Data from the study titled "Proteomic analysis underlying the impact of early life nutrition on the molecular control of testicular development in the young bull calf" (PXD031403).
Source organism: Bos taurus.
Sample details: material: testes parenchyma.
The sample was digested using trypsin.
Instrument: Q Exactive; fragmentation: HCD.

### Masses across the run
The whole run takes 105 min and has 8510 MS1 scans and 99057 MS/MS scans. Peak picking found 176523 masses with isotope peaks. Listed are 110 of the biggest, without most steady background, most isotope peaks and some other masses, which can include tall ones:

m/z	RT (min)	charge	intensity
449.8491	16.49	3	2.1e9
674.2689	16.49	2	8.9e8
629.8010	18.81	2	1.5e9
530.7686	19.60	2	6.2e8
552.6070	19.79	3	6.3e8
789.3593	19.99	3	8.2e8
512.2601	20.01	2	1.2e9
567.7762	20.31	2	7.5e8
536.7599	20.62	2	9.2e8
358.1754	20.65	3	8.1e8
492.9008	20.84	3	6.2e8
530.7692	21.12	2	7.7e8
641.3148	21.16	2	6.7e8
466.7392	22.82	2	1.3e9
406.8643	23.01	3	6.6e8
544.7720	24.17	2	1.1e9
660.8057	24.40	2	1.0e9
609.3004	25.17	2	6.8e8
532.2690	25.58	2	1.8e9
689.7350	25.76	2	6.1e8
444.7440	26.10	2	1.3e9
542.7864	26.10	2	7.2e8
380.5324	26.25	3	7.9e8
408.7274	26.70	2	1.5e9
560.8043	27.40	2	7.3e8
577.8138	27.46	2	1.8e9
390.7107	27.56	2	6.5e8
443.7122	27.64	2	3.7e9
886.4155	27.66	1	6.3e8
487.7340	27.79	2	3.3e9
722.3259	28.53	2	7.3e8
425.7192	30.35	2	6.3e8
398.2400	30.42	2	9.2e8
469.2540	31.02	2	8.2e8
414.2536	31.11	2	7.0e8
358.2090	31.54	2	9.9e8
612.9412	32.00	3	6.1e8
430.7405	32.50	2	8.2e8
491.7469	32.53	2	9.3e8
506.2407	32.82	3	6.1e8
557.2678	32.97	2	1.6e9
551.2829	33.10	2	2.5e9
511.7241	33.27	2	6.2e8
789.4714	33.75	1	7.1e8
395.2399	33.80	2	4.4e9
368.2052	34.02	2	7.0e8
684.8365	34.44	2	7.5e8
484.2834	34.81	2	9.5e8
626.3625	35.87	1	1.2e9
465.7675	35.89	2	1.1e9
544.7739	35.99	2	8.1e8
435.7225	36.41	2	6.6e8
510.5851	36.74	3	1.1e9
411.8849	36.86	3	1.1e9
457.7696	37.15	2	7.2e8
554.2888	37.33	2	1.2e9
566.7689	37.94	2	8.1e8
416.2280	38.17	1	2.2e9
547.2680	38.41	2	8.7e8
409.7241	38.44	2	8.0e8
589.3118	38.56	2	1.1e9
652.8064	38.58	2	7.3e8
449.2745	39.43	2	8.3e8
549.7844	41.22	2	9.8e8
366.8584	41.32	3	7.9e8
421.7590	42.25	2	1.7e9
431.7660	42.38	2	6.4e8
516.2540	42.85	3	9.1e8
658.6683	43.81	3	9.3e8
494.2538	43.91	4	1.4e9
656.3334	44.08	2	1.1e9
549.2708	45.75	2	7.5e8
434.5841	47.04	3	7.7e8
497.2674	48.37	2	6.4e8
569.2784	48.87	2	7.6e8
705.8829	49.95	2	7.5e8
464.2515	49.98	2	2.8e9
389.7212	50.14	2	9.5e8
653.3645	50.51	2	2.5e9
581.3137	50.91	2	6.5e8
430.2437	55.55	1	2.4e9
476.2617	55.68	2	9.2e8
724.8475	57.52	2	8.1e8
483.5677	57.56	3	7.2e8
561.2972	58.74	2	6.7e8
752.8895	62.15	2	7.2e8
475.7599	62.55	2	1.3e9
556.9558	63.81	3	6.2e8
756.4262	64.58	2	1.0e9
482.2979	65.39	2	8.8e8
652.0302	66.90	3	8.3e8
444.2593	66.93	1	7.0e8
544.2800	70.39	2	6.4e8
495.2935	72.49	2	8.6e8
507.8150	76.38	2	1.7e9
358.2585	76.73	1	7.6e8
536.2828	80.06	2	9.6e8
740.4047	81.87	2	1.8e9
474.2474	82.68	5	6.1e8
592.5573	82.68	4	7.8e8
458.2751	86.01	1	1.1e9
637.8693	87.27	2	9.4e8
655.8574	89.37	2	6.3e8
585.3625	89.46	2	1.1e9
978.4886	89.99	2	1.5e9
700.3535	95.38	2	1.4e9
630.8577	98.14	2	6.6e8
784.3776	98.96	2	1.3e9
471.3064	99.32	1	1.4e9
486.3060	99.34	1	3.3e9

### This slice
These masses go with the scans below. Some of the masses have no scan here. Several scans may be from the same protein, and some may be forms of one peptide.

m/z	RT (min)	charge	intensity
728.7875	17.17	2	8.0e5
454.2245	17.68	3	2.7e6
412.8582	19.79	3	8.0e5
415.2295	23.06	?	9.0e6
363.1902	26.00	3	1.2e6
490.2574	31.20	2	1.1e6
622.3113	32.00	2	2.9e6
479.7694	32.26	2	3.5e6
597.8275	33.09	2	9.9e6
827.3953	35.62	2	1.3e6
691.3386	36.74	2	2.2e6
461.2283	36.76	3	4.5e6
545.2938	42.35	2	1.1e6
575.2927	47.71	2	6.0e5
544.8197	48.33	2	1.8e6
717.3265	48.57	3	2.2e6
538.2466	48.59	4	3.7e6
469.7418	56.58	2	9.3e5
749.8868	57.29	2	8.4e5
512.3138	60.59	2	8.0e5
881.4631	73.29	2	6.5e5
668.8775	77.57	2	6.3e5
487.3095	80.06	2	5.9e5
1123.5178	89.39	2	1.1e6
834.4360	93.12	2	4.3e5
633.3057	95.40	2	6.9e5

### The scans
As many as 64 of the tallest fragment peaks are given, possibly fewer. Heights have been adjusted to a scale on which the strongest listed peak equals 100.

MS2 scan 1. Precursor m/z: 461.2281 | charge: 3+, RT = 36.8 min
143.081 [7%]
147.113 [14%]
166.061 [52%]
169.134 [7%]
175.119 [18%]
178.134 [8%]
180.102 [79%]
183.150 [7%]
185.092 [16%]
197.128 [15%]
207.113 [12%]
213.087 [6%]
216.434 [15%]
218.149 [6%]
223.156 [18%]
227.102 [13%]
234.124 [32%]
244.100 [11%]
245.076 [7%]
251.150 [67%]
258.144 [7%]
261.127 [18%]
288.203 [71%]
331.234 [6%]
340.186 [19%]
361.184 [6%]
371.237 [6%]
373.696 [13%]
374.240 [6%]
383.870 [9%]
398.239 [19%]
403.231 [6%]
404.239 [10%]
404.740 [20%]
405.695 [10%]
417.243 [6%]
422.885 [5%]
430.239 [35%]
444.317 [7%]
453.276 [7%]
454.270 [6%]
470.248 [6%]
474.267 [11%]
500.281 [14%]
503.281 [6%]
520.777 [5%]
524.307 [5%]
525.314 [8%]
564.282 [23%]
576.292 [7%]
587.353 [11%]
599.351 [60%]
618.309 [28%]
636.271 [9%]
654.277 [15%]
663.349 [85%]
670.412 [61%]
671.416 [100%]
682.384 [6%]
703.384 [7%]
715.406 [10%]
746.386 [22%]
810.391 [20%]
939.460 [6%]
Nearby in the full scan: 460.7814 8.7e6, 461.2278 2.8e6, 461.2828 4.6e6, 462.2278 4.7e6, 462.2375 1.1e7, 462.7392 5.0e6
Candidate peptides:
  DPETSHQLADLR: 0.90
Protein: Serine hydroxymethyltransferase, mitochondrial (SHMT2, Q3SZ20)
Fragment ions: y2 (288.203) | y1 (175.119) | a2 (185.092) | y5 (587.353) | y4 (474.267) | y6 (715.406) | y10-H2O^2 (576.292) | b2 (213.087) | y3 (403.231) | y11^3 (422.885) | y9^2 (520.777)

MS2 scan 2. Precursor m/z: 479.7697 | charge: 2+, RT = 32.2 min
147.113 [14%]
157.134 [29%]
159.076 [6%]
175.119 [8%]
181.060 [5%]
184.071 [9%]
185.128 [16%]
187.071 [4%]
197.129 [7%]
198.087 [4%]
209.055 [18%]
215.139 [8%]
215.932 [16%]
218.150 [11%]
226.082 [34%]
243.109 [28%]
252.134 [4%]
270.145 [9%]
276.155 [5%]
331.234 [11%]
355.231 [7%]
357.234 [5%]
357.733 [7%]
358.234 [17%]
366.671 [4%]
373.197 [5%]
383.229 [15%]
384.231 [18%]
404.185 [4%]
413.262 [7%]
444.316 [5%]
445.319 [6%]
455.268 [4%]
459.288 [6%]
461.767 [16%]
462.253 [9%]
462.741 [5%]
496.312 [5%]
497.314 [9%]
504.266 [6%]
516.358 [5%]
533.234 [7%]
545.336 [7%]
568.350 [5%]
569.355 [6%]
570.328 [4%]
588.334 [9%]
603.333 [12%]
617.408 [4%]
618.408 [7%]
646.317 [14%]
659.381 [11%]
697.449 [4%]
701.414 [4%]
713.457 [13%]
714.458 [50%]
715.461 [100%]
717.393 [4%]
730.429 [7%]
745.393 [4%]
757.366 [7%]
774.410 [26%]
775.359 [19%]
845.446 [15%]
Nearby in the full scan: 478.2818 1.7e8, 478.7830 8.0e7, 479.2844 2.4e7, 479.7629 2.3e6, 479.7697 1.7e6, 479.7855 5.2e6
Candidate peptides:
  LADNGTVLR: 0.99
Protein: 5'-nucleotidase domain-containing protein 1 (NT5DC1, Q2TBU5)
Fragment ions: a2 (157.134) | y7 (774.410) | b2 (185.128) | y8 (845.446) | y6 (659.381) | y1 (175.119) | y5 (545.336)

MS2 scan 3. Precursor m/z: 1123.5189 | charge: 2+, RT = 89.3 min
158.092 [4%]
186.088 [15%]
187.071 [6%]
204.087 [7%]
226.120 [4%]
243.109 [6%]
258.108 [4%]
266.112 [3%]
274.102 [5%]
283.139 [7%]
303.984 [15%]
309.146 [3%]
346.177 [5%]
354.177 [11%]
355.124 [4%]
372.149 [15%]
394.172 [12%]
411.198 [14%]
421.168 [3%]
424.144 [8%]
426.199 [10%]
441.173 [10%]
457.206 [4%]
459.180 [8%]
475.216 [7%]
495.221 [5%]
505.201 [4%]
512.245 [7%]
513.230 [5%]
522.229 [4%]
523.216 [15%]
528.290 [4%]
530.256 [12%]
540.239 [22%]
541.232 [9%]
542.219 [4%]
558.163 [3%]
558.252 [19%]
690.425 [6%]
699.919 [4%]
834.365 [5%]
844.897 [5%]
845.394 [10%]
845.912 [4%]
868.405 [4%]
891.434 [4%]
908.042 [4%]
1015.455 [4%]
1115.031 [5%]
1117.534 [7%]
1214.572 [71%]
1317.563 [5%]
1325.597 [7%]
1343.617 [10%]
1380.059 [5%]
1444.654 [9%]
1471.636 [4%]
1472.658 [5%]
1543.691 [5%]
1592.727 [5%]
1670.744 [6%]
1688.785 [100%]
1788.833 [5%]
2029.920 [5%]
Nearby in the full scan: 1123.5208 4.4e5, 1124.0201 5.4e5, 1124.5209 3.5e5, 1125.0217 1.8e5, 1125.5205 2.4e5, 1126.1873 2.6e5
Candidate peptides:
  NAGESVPFTEPPESFEFYAK: 0.99
Protein: Leucine-rich PPR motif-containing protein, mitochondrial (LRPPRC, A0AAA9SR44)
Fragment ions: y14 (1688.785) | y10 (1214.572) | b6-H2O (540.239) | b6 (558.252) | b4 (372.149) | b2 (186.088) | a6 (530.256) | y11 (1343.617) | b5-H2O (441.173) | b6-NH3 (541.232) | y12 (1444.654) | b5 (459.180) | y9 (1117.534) | PFTE internal (475.216) | y11-H2O (1325.597) | GE internal (187.071) | b3 (243.109) | GES internal (274.102) | PFT internal (346.177) | y14^2 (844.897) | a2 (158.092) | AGE internal (258.108) | b4-NH3 (355.124) | y4 (528.290) | y7 (891.434)

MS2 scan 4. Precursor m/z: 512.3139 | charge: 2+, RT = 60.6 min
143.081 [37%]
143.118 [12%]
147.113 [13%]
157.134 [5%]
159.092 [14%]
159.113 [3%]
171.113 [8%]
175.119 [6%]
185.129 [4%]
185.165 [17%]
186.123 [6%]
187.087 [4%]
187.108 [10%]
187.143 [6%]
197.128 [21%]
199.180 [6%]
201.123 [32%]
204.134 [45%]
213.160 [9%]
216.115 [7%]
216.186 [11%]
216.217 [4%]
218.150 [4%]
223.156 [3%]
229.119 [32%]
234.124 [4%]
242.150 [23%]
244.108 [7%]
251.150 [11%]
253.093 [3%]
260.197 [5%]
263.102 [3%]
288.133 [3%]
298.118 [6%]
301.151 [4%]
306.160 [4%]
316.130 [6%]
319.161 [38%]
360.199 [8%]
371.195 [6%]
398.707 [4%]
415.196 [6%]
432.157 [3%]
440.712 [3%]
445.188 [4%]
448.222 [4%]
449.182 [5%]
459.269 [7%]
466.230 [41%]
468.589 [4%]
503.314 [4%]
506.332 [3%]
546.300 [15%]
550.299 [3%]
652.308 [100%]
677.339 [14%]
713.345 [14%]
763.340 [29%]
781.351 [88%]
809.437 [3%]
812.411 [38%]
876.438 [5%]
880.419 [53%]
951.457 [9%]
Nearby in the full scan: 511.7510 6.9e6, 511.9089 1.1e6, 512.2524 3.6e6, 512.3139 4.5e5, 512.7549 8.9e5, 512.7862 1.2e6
Candidate peptides:
  LAELSLHLK: 0.45
  another sequence or form: 0.55
Protein: Calcium-binding and coiled-coil domain-containing protein 1 (CALCOCO1, Q2KJ21), if the peptide is right
Fragment ions: y1 (147.113) | a2 (157.134) | y2 (260.197) | b2 (185.129) | precursor-H2O^2 (503.314)

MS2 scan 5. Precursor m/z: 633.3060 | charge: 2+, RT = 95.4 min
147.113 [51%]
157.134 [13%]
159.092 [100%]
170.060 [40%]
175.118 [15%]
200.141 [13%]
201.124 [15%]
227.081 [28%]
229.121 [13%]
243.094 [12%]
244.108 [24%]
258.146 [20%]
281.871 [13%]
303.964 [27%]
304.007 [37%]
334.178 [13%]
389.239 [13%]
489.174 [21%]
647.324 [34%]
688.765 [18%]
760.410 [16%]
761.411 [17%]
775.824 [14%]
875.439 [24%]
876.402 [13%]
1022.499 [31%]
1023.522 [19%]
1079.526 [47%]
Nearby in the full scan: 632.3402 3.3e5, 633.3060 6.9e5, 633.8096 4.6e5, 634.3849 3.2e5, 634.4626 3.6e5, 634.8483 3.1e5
Candidate peptides:
  WGFDLEELEK: 0.99
Protein: Guanine nucleotide-binding protein-like 3 (GNL3, E1BMI6)
Fragment ions: immonium W (159.092) | y1 (147.113) | y9 (1079.526) | y5 (647.324) | y8 (1022.499) | b2 (244.108) | y7 (875.439) | y2-H2O (258.146) | y6 (760.410) | y3 (389.239)

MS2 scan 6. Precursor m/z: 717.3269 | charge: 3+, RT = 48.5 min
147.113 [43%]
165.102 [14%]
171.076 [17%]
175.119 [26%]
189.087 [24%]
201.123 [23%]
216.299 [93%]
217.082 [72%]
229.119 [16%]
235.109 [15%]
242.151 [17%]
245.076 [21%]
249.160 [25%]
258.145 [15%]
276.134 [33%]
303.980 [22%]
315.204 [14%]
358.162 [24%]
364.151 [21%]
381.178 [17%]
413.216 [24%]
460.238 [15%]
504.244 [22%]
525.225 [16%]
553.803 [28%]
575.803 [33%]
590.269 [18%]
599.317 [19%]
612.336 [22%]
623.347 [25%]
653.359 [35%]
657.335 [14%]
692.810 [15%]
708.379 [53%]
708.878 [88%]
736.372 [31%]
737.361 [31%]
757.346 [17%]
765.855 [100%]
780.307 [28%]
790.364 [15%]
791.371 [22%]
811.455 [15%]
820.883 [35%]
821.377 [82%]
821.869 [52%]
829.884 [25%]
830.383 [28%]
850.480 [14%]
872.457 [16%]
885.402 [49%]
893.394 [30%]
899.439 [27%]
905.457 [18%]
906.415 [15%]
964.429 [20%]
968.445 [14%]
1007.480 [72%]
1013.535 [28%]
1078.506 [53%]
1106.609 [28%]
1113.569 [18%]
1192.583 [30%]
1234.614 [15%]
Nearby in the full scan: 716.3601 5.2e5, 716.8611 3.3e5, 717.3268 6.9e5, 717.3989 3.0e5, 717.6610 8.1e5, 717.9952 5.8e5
Candidate peptides:
  TDFQQGC(cam)AETLYHSVHEK: 0.99
Protein: Persulfide dioxygenase ETHE1, mitochondrial (ETHE1, Q3T094)
Fragment ions: y13^2 (765.855) | y14-NH3^2 (821.377) | b2 (217.082) | y15-NH3^2 (885.402) | y1 (147.113) | y14-H2O^2 (820.883) | y6 (736.372) | y14^2 13C (830.383) | y7 (899.439) | y14^2 (829.884) | y3 (413.216) | a2 (189.087) | b3 (364.151) | y5 (599.317) | y9 (1113.569) | y13-NH3^2 (757.346) | y2-H2O (258.145) | y11^2 (657.335)

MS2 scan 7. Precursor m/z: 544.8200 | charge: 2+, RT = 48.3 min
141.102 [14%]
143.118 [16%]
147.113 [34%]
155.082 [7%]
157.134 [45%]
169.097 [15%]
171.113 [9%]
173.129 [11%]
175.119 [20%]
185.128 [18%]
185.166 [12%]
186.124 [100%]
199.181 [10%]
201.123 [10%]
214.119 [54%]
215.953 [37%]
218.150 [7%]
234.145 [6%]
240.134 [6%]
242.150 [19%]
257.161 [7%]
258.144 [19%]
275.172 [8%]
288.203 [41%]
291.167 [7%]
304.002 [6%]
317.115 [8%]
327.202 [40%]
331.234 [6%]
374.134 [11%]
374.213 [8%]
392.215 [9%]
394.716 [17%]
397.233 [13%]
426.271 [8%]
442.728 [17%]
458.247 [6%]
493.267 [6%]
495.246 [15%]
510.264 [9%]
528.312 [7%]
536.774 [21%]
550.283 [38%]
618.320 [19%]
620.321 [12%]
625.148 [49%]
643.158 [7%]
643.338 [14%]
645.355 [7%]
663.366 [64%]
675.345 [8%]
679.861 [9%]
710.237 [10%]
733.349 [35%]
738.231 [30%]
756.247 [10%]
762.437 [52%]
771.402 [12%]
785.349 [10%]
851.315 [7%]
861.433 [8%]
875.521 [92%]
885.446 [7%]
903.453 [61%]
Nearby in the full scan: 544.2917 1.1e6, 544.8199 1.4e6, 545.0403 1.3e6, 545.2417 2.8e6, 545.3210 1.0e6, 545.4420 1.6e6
Candidate peptides:
  NVLVIGTTGSK: 0.99
Protein: DNA damage inducible 1 homolog 2 (DDI2, G3MYQ6)
Fragment ions: a2 (186.124) | y9 (875.521) | y7 (663.366) | b2 (214.119) | y8 (762.437) | b3 (327.202) | y6 (550.283) | y1 (147.113) | y4 (392.215) | b4 (426.271) | y7-H2O (645.355) | y3 (291.167) | y5 (493.267) | y2 (234.145)

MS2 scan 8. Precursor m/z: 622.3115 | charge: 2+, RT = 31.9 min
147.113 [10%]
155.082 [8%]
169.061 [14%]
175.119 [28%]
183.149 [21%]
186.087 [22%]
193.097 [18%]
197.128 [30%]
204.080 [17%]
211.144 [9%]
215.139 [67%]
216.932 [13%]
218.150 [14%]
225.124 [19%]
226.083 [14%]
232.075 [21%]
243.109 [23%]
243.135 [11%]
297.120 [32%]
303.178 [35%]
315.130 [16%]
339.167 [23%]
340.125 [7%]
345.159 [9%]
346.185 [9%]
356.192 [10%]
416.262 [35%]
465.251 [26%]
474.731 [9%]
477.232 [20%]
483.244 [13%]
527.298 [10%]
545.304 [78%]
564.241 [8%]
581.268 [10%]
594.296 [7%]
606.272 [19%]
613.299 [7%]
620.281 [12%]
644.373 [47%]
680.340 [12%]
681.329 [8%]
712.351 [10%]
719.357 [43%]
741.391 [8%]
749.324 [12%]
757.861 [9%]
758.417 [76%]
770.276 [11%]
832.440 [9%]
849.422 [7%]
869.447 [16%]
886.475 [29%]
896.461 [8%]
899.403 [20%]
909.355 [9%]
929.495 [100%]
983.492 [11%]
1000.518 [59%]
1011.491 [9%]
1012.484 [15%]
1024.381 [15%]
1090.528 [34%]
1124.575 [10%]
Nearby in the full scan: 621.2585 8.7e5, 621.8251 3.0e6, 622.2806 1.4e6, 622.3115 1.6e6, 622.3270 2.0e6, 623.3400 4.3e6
Candidate peptides:
  EGQPILESGDAK: 0.99
Protein: Signal-induced proliferation-associated protein 1 (SIPA1, A0AAA9TDI5)
Fragment ions: y9 (929.495) | y7 (719.357) | b3-H2O (297.120) | y9^2 (465.251) | y5 (477.232) | y6 (606.272) | b3 (315.130) | b2-H2O (169.061) | y2 (218.150) | y1 (147.113) | y8 (832.440)
Likely also present: EINQNVEIQR (2+), giving y1 (175.119) | b2 (243.135) | y2 (303.178) | y3 (416.262) | y4 (545.304) | y5 (644.373) | y6 (758.417) | y7 (886.475) | y8 (1000.518)

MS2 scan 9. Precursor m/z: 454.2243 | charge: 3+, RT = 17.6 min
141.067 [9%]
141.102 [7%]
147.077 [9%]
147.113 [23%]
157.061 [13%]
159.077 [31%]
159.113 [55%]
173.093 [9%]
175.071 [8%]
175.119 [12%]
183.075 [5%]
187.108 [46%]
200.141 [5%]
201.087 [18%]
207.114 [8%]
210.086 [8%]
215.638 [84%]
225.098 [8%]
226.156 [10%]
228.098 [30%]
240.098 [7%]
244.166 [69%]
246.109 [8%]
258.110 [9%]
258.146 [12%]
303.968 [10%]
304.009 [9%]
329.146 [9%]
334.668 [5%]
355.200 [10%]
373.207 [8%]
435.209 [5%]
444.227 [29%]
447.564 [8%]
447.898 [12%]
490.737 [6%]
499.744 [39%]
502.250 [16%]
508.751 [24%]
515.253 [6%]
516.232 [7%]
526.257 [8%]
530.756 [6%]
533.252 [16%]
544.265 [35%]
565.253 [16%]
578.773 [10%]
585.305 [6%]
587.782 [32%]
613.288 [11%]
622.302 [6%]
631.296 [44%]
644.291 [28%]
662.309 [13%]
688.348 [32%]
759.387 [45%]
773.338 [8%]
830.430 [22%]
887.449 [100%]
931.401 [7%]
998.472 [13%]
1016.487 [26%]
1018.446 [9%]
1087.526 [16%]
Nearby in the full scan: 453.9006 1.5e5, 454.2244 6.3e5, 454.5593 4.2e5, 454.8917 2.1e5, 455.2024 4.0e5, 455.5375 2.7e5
Candidate peptides:
  VSSAEGAAK(cm)EEPK: 0.75
  another sequence or form: 0.25
Protein: Non-histone chromosomal protein HMG-14 (HMGN1, P02316), if the peptide is right
Fragment ions: y8 (887.449) | y2 (244.166) | a2 (159.113) | b2 (187.108) | y6 (759.387) | y12^2 (631.296) | y9-H2O^2 (499.744) | y10^2 (544.265) | y5 (688.348) | y11^2 (587.782) | SA internal (159.077) | SSA-H2O internal (228.098) | y8^2 (444.227) | y9 (1016.487) | y9^2 (508.751) | y1 (147.113) | y7 (830.430) | AE internal (201.087) | y10 (1087.526) | y4 (502.250) | SS-H2O internal (157.061) | y9-H2O (998.472) | AK(cm) internal (258.146) | y11-H2O^2 (578.773) | y3-H2O (355.200) | y2-H2O (226.156) | AE-CO internal (173.093) | SS-CO internal (147.077) | AEGA internal (329.146) | SA-H2O internal (141.067) | AEG internal (258.110) | SSA internal (246.109) | y3 (373.207) | SS internal (175.071) | AK(cm)EE internal (516.232) | AEG-H2O internal (240.098) | y12-H2O^2 (622.302) | AE-H2O internal (183.075)

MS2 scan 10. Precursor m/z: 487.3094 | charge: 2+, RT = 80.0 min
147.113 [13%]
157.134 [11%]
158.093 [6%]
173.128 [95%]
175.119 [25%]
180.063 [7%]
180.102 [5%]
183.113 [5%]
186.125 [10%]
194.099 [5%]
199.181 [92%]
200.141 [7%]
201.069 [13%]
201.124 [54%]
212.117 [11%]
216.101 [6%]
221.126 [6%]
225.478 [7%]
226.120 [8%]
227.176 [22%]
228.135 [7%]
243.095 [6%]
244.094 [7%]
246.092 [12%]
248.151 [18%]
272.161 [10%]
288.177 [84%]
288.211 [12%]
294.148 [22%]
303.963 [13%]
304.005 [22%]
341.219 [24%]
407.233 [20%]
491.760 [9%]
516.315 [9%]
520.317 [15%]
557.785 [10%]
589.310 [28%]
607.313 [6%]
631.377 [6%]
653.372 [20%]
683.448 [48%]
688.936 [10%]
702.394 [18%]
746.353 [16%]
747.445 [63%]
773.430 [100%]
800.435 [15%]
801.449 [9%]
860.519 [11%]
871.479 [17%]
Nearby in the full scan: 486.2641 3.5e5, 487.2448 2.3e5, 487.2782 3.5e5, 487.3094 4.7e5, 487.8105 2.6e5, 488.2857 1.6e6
Candidate peptides:
  LINLLLM(ox)K: 0.99
Protein: Leucine-rich PPR motif-containing protein, mitochondrial (LRPPRC, A0AAA9SR44)
Fragment ions: a2 (199.181) | y6 (747.445) | y6-CH4SO (683.448) | b3 (341.219) | y2 (294.148) | b2 (227.176) | y3 (407.233) | y4 (520.317) | y1 (147.113)

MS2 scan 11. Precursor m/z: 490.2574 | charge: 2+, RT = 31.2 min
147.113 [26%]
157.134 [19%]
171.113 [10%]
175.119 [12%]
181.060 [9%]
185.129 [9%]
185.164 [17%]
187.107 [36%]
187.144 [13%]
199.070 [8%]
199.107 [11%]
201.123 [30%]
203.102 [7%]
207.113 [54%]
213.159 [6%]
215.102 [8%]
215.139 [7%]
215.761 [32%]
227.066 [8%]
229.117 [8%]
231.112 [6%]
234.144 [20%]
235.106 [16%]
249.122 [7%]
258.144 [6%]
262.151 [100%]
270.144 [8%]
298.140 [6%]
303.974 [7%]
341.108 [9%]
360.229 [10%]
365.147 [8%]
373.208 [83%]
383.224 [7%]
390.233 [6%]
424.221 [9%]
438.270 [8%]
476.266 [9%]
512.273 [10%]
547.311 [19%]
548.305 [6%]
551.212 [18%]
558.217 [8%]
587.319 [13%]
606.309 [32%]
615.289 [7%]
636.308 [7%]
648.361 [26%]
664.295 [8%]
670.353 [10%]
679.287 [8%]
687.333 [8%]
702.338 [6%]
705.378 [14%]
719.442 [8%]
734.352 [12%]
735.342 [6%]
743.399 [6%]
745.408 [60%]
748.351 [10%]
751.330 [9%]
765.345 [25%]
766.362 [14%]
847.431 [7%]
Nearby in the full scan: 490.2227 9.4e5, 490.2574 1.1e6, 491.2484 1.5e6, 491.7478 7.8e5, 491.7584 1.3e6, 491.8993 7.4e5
Candidate peptides:
  YAPTALESK: 0.99
Protein: Crystallin beta-gamma domain containing 3 (CRYBG3, G3MZ11)
Fragment ions: y7^2 (373.208) | y7 (745.408) | a2 (207.113) | y1 (147.113) | y6 (648.361) | y2 (234.144) | y5 (547.311) | b2 (235.106) | PTALE internal (512.273) | y4 (476.266) | APT internal (270.144)

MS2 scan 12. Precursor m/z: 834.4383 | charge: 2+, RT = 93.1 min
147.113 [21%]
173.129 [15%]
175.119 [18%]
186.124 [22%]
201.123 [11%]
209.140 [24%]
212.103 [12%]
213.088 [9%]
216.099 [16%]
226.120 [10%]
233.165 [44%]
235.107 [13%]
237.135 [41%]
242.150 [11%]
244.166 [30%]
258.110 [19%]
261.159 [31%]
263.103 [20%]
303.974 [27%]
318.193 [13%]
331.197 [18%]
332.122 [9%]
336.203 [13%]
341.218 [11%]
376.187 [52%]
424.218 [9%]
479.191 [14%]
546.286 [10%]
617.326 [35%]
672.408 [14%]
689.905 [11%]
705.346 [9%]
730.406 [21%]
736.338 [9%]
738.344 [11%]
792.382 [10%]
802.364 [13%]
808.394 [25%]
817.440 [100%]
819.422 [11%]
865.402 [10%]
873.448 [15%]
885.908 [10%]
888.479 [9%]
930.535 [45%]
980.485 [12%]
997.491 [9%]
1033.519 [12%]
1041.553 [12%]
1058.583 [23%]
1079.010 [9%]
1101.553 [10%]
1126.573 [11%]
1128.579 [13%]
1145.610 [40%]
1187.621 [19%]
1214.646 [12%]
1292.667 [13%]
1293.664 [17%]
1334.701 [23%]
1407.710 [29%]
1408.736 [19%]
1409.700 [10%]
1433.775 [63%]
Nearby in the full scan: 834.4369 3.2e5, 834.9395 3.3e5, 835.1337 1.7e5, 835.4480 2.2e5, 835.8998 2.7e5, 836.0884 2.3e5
Candidate peptides:
  IFDFSQLSLANTSPK: 0.99
Protein: Crystallin beta-gamma domain containing 3 (CRYBG3, G3MZ11)
Fragment ions: y8 (817.440) | b3 (376.187) | y9 (930.535) | a2 (233.165) | y11 (1145.610) | y6 (617.326) | b2 (261.159) | y2 (244.166) | y13 (1407.710) | y10 (1058.583) | y1 (147.113) | y7 (730.406) | FD internal (263.103) | y3 (331.197) | y12 13C (1293.664) | SQ internal (216.099) | LS-CO internal (173.129) | FS internal (235.107) | y12 (1292.667) | y11-NH3 (1128.579) | b9-H2O (1033.519) | y10-NH3 (1041.553) | LS internal (201.123) | QL internal (242.150) | b6 (738.344) | y5 (546.286)

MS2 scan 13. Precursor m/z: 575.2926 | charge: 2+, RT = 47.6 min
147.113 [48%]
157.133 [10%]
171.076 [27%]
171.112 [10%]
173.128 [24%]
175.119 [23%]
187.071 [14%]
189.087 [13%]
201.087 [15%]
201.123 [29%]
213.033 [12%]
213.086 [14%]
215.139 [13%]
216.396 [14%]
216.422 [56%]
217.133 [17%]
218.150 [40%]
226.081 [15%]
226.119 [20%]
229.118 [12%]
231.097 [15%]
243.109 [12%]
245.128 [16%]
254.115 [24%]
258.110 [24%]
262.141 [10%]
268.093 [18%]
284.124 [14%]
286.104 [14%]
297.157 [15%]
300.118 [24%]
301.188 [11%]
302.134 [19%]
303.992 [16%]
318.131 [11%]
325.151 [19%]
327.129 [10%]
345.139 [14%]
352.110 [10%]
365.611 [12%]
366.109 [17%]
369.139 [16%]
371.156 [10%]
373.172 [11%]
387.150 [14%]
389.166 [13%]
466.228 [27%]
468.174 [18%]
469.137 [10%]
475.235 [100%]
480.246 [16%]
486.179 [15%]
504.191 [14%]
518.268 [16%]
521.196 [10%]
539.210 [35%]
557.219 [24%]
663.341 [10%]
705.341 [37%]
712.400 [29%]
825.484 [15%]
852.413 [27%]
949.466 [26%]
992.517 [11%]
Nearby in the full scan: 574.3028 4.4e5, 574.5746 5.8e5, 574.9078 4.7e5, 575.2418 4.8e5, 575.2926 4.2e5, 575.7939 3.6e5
Candidate peptides:
  LSPFTENVDK: 0.95
Protein: Crystallin beta-gamma domain containing 3 (CRYBG3, G3MZ11)
Fragment ions: y8^2 (475.235) | y1 (147.113) | y6 (705.341) | b2 (201.123) | y7 (852.413) | y8-H2O^2 (466.228) | y8 (949.466) | a2 (173.128) | TEN internal (345.139) | TEN-H2O internal (327.129) | y2 (262.141)

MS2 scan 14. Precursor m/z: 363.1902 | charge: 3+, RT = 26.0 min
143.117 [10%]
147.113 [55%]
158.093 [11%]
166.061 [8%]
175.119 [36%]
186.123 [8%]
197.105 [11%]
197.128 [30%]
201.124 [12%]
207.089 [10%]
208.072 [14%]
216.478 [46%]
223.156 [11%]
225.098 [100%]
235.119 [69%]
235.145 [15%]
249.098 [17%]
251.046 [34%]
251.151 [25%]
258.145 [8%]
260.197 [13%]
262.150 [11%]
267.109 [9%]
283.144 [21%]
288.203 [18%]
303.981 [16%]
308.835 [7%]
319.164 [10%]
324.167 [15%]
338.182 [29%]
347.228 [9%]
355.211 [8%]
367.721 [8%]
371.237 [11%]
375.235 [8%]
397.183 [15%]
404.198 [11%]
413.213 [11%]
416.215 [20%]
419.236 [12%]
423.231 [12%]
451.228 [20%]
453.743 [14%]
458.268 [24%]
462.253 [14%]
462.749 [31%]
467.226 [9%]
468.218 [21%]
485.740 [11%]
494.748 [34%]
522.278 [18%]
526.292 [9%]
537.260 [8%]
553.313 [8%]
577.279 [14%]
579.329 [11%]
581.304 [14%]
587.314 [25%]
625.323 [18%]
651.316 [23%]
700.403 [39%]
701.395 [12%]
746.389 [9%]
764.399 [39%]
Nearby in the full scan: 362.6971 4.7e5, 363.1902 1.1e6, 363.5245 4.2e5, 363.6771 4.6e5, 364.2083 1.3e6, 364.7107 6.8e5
Candidate peptides:
  VSHLESM(ox)LR: 0.99
Protein: Signal-induced proliferation-associated protein 1 (SIPA1, A0AAA9TDI5)
Fragment ions: y6-CH4SO (700.403) | y6 (764.399) | y1 (175.119) | y8^2 (494.748) | y8-CH4SO^2 (462.749) | SHL internal (338.182) | y5-CH4SO (587.314) | y5 (651.316) | y7^2 (451.228) | y2 (288.203) | b3 (324.167) | b4-H2O (419.236) | y8-H2O^2 (485.740) | y1-NH3 (158.093) | y6-H2O (746.389) | SHLE internal (467.226)

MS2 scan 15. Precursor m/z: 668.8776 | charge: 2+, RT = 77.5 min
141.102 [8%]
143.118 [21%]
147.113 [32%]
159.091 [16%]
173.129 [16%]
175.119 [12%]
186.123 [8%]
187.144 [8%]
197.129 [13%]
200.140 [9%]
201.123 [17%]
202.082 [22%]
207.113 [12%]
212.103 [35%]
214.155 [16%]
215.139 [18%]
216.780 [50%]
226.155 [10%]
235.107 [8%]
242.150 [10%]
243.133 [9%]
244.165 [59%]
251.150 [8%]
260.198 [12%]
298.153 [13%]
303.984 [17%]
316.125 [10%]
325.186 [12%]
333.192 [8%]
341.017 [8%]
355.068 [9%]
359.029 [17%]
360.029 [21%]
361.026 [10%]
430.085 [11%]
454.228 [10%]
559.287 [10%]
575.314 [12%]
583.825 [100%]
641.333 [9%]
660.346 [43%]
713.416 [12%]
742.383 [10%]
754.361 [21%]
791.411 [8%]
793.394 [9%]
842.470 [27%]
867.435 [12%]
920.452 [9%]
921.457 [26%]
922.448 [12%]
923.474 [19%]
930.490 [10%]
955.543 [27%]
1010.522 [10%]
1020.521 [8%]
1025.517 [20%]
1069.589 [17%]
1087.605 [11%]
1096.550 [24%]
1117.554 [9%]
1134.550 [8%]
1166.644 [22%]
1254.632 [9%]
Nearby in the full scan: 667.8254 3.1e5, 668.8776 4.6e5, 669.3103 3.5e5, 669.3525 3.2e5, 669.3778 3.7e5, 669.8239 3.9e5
Candidate peptides:
  AVPNLEELNIPK: 0.99
Protein: Crystallin beta-gamma domain containing 3 (CRYBG3, G3MZ11)
Fragment ions: y10^2 (583.825) | y2 (244.165) | y1 (147.113) | y8 (955.543) | y7 (842.470) | y10 (1166.644) | a2 (143.118) | y9 (1069.589) | PNL internal (325.186) | y10-NH3^2 (575.314) | y6 (713.416) | y2-H2O (226.155) | PNLE internal (454.228)

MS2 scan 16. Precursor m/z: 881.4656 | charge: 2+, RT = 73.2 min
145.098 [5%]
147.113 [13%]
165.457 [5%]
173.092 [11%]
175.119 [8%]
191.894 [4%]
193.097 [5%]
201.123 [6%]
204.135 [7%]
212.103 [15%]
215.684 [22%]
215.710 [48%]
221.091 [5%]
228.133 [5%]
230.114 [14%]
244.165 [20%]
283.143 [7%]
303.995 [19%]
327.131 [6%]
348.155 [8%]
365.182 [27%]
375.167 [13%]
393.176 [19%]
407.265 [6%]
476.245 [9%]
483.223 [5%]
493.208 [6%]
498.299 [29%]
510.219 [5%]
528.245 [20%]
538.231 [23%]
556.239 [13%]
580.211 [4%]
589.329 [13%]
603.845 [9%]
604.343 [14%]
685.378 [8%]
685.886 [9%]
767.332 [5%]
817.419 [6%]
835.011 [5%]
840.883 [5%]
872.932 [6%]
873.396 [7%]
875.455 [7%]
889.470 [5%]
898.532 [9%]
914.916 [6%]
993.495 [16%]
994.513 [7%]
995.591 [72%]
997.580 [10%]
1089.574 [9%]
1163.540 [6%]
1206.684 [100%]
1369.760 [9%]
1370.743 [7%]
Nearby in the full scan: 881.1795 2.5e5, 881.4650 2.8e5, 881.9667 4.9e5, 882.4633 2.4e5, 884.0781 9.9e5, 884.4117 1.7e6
Candidate peptides:
  TAGYYPNPPLVLSNAGK: 0.99
Protein: 5'-nucleotidase domain-containing protein 1 (NT5DC1, Q2TBU5)
Fragment ions: y12 (1206.684) | y10 (995.591) | y10^2 (498.299) | a4 (365.182) | b5-H2O (538.231) | a5 (528.245) | b4 (393.176) | b3-H2O (212.103) | b3 (230.114) | y1 (147.113) | y6 (589.329) | b5 (556.239) | b4-H2O (375.167) | b2 (173.092) | y12^2 (603.845) | y9 (898.532) | y5 (476.245) | y13 (1369.760) | y13^2 (685.378) | y2 (204.135) | LS internal (201.123) | PPLV internal (407.265) | b7 (767.332) | a2 (145.098) | GY internal (221.091) | GY-CO internal (193.097)

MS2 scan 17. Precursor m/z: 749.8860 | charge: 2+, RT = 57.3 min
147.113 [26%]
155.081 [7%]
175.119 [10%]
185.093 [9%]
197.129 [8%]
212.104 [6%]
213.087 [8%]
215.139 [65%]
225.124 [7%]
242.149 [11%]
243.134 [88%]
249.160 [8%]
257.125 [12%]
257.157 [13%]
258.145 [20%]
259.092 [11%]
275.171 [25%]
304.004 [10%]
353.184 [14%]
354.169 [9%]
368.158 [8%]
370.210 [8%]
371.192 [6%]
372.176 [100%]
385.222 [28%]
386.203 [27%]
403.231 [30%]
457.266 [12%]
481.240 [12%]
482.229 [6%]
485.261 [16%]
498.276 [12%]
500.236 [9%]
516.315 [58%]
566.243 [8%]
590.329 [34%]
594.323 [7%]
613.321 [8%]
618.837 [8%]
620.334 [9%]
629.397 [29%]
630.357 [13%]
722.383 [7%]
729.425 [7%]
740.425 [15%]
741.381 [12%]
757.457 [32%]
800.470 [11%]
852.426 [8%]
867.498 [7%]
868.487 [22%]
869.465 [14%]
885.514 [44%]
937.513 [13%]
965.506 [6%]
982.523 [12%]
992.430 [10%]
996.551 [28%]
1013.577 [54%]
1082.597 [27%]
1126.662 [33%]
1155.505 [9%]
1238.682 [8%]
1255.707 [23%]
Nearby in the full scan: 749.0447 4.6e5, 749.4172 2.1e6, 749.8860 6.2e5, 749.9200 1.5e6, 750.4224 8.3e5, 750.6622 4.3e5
Candidate peptides:
  FDGPPGQAVGEVVAR: 0.90
Protein: Signal-induced proliferation-associated protein 1 (SIPA1, A0AAA9TDI5)
Fragment ions: y12^2 (590.329) | y11 (1082.597) | y6 (630.357) | precursor-NH3^2 (741.381) | y8 (800.470) | y1 (175.119) | y13^2 (618.837) | y7 (729.425)
Likely also present: LEEIQQQILQQK (2+), giving y1 (147.113) | b2 (243.134) | y2 (275.171) | b3 (372.176) | y3 (403.231) | b4 (485.261) | y4 (516.315) | b5 (613.321) | y5 (629.397) | y6 (757.457) | y7 (885.514) | b8 (982.523) | y8 (1013.577) | y9 (1126.662) | y10 (1255.707)

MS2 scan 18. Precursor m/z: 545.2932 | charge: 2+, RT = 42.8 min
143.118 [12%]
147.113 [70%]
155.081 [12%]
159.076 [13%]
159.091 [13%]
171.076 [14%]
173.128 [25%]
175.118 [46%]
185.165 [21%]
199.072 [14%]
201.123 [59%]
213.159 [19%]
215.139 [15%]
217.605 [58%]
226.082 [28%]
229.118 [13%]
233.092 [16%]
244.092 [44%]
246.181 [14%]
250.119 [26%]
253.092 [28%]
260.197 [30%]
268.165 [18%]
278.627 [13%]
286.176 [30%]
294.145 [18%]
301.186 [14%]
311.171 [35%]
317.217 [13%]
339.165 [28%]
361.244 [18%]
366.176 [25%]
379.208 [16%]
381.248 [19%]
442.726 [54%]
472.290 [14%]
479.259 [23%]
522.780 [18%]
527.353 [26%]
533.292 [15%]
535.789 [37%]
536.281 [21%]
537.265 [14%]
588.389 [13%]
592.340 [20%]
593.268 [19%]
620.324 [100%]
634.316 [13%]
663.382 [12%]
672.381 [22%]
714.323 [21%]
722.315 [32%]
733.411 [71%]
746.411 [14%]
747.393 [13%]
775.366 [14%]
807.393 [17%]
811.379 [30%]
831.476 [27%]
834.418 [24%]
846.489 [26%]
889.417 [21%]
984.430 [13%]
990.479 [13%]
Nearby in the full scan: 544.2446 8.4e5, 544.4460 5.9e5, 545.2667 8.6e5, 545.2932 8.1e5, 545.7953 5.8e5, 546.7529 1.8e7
Candidate peptides:
  ENILSSEAVK: 0.99
Protein: Crystallin beta-gamma domain containing 3 (CRYBG3, G3MZ11)
Fragment ions: y6 (620.324) | y7 (733.411) | y1 (147.113) | b2 (244.092) | b3-H2O (339.165) | b2-H2O (226.082) | y8 (846.489) | y5 (533.292) | y2 (246.181) | y3 (317.217)

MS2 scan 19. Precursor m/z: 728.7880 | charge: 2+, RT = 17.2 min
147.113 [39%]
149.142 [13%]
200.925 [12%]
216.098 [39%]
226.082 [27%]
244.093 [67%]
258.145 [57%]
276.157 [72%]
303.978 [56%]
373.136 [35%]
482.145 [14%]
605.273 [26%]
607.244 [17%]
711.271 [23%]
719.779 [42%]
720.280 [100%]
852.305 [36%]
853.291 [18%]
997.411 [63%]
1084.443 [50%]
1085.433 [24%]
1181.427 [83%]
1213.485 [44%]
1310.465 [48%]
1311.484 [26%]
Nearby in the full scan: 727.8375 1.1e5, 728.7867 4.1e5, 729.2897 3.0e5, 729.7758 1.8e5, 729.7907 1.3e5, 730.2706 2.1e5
Candidate peptides:
  NEESPASDEAEEK with a sodium ion in place of a proton (+21.982 Da); the site is not settled: 0.90
Protein: Non-histone chromosomal protein HMG-14 (HMGN1, P02316)
Fragment ions: precursor-NH3^2 (720.280) | b11 (1181.427) | y2 (276.157) | b2 (244.093) | y9 (997.411) | y2-H2O (258.145) | y10 (1084.443) | b12 (1310.465) | y11 (1213.485) | precursor-H2O^2 (719.779) | y1 (147.113) | a2 (216.098) | b8 (852.305) | b3 (373.136) | b2-H2O (226.082) | y5 (605.273) | y11^2 (607.244)

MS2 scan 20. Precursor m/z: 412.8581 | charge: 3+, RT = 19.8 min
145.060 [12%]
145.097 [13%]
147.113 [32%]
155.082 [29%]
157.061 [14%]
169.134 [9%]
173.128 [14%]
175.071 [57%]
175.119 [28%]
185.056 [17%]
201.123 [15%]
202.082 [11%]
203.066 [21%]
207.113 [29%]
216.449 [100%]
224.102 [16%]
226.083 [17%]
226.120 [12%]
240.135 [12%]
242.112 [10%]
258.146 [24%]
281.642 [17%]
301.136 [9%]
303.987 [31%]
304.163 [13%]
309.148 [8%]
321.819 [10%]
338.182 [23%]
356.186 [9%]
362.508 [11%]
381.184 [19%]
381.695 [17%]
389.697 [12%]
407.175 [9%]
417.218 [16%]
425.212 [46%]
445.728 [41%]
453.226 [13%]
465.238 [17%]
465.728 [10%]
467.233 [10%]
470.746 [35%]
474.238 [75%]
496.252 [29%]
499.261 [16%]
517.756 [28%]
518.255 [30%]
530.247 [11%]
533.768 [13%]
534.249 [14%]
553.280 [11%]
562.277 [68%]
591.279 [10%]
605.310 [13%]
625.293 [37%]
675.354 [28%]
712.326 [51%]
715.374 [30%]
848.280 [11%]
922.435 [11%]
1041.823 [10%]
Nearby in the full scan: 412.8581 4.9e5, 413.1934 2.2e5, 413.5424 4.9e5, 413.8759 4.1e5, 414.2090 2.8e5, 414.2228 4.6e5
Candidate peptides:
  DSSGGGTLHSYR: 0.99
Protein: Signal-induced proliferation-associated protein 1 (SIPA1, A0AAA9TDI5)
Fragment ions: y9^2 (474.238) | y4 (562.277) | a2 (175.071) | y3 (425.212) | y8^2 (445.728) | y10^2 13C (518.255) | y1 (175.119) | y5 (675.354) | y10^2 (517.756) | y2 (338.182) | b2 (203.066) | y4^2 (281.642) | y9-H2O^2 (465.238) | b2-H2O (185.056) | y7^2 (417.218) | SGG internal (202.082) | y9-NH3^2 (465.728)

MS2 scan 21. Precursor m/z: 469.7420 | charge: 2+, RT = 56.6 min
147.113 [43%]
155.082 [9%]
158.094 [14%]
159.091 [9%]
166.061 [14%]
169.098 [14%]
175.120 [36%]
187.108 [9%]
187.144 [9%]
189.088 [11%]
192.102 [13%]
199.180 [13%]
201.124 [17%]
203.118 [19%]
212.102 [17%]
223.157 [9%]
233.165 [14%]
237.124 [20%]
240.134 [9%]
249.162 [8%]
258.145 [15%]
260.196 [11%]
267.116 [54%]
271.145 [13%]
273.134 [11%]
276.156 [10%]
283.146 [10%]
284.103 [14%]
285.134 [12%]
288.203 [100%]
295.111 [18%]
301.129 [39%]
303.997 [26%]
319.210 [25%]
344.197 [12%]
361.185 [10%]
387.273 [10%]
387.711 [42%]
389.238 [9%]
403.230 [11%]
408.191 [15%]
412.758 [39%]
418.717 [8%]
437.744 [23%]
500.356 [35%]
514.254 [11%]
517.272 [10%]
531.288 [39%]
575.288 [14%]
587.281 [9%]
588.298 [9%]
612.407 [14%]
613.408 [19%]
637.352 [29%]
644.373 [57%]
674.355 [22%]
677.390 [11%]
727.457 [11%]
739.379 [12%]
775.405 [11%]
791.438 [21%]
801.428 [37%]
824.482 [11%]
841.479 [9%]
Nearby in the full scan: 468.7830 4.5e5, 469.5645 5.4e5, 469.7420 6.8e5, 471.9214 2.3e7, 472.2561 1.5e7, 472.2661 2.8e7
Candidate peptides:
  M(ox)FLQDLR: 0.99
Protein: Zinc finger CCCH-type containing, antiviral 1 like (ZC3HAV1L, A0A3Q1M007)
Fragment ions: y2 (288.203) | y5 (644.373) | a2 (267.116) | y6-NH3^2 (387.711) | y4 (531.288) | y1 (175.120) | precursor-CH4SO^2 (437.744) | y6 (791.438) | b2 (295.111) | b3 (408.191) | y1-NH3 (158.094) | b3-CH4SO (344.197) | y3 (403.230) | b5-CH4SO (587.281)

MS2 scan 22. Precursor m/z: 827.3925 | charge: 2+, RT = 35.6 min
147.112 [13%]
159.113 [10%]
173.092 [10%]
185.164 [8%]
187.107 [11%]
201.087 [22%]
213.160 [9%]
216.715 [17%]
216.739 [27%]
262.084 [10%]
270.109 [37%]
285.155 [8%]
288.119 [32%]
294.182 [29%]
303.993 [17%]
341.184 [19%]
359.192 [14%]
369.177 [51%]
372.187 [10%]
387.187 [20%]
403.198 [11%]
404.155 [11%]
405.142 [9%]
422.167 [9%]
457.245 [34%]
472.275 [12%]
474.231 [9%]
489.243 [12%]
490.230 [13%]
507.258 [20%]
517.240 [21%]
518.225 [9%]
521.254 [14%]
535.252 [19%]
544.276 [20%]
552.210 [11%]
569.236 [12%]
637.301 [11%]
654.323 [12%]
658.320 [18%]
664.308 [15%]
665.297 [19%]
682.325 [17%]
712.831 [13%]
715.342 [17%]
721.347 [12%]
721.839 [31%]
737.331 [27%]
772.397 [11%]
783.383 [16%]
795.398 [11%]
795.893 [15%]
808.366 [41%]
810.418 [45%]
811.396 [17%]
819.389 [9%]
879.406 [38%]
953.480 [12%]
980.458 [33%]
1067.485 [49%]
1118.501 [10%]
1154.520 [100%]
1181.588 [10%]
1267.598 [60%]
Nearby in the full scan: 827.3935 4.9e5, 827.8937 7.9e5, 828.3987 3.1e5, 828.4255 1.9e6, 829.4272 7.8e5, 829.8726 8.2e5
Candidate peptides:
  AESVLSSTAASESTADK: 0.99
Protein: Crystallin beta-gamma domain containing 3 (CRYBG3, G3MZ11)
Fragment ions: y12 (1154.520) | y13 (1267.598) | b4-H2O (369.177) | y11 (1067.485) | y8 (808.366) | y9 (879.406) | b3-H2O (270.109) | y10 (980.458) | b3 (288.119) | y7 (737.331) | b2 (201.087) | b4 (387.187) | a4 (359.192) | y5 (521.254) | y1 (147.112) | SV internal (187.107) | a2 (173.092) | SV-CO internal (159.113) | VL internal (213.160) | VL-CO internal (185.164)

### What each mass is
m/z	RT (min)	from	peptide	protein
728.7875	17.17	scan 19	NEESPASDEAEEK, carrying a sodium ion in place of a proton (+21.982 Da) at an undetermined site	HMGN1
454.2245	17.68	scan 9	VSSAEGAAK(cm)EEPK (uncertain)	HMGN1, if the peptide is right
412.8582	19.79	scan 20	DSSGGGTLHSYR	SIPA1
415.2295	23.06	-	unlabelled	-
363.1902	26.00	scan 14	VSHLESM(ox)LR	SIPA1
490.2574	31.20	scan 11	YAPTALESK	CRYBG3
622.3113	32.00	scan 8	EGQPILESGDAK	SIPA1
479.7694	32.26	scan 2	LADNGTVLR	NT5DC1
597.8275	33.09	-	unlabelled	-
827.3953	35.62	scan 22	AESVLSSTAASESTADK	CRYBG3
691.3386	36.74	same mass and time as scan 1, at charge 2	DPETSHQLADLR	SHMT2
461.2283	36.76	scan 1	DPETSHQLADLR	SHMT2
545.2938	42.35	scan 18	ENILSSEAVK	CRYBG3
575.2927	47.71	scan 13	LSPFTENVDK	CRYBG3
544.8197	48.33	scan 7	NVLVIGTTGSK	DDI2
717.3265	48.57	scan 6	TDFQQGC(cam)AETLYHSVHEK	ETHE1
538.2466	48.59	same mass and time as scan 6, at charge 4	TDFQQGC(cam)AETLYHSVHEK	ETHE1
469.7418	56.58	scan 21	M(ox)FLQDLR	ZC3HAV1L
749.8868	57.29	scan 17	FDGPPGQAVGEVVAR	SIPA1
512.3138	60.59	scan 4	LAELSLHLK (only a guess)	CALCOCO1, if the peptide is right
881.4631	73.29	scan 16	TAGYYPNPPLVLSNAGK	NT5DC1
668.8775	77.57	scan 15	AVPNLEELNIPK	CRYBG3
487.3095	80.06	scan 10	LINLLLM(ox)K	LRPPRC
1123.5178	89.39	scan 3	NAGESVPFTEPPESFEFYAK	LRPPRC
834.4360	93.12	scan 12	IFDFSQLSLANTSPK	CRYBG3
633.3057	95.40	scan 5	WGFDLEELEK	GNL3

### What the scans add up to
- Scans 2 and 16: 2 peptides of 5'-nucleotidase domain-containing protein 1 (NT5DC1, Q2TBU5). These scans cover residues 78-86 and 432-448 of its 452 residues.
- Scans 3 and 10: 2 peptides of Leucine-rich PPR motif-containing protein, mitochondrial (LRPPRC, A0AAA9SR44). These scans cover residues 1083-1090 and 1375-1394 of its 1404 residues.
- Scans 8, 14, 17 and 20: 4 peptides of Signal-induced proliferation-associated protein 1 (SIPA1, A0AAA9TDI5). These scans cover residues 291-302, 701-715, 989-1000 and 1018-1026 of its 1082 residues.
- Scans 11, 12, 13, 15, 18 and 22: 6 peptides of Crystallin beta-gamma domain containing 3 (CRYBG3, G3MZ11). These scans cover residues 63-72, 713-721, 762-778, 961-975, 2208-2217 and 2341-2352 of its 2903 residues.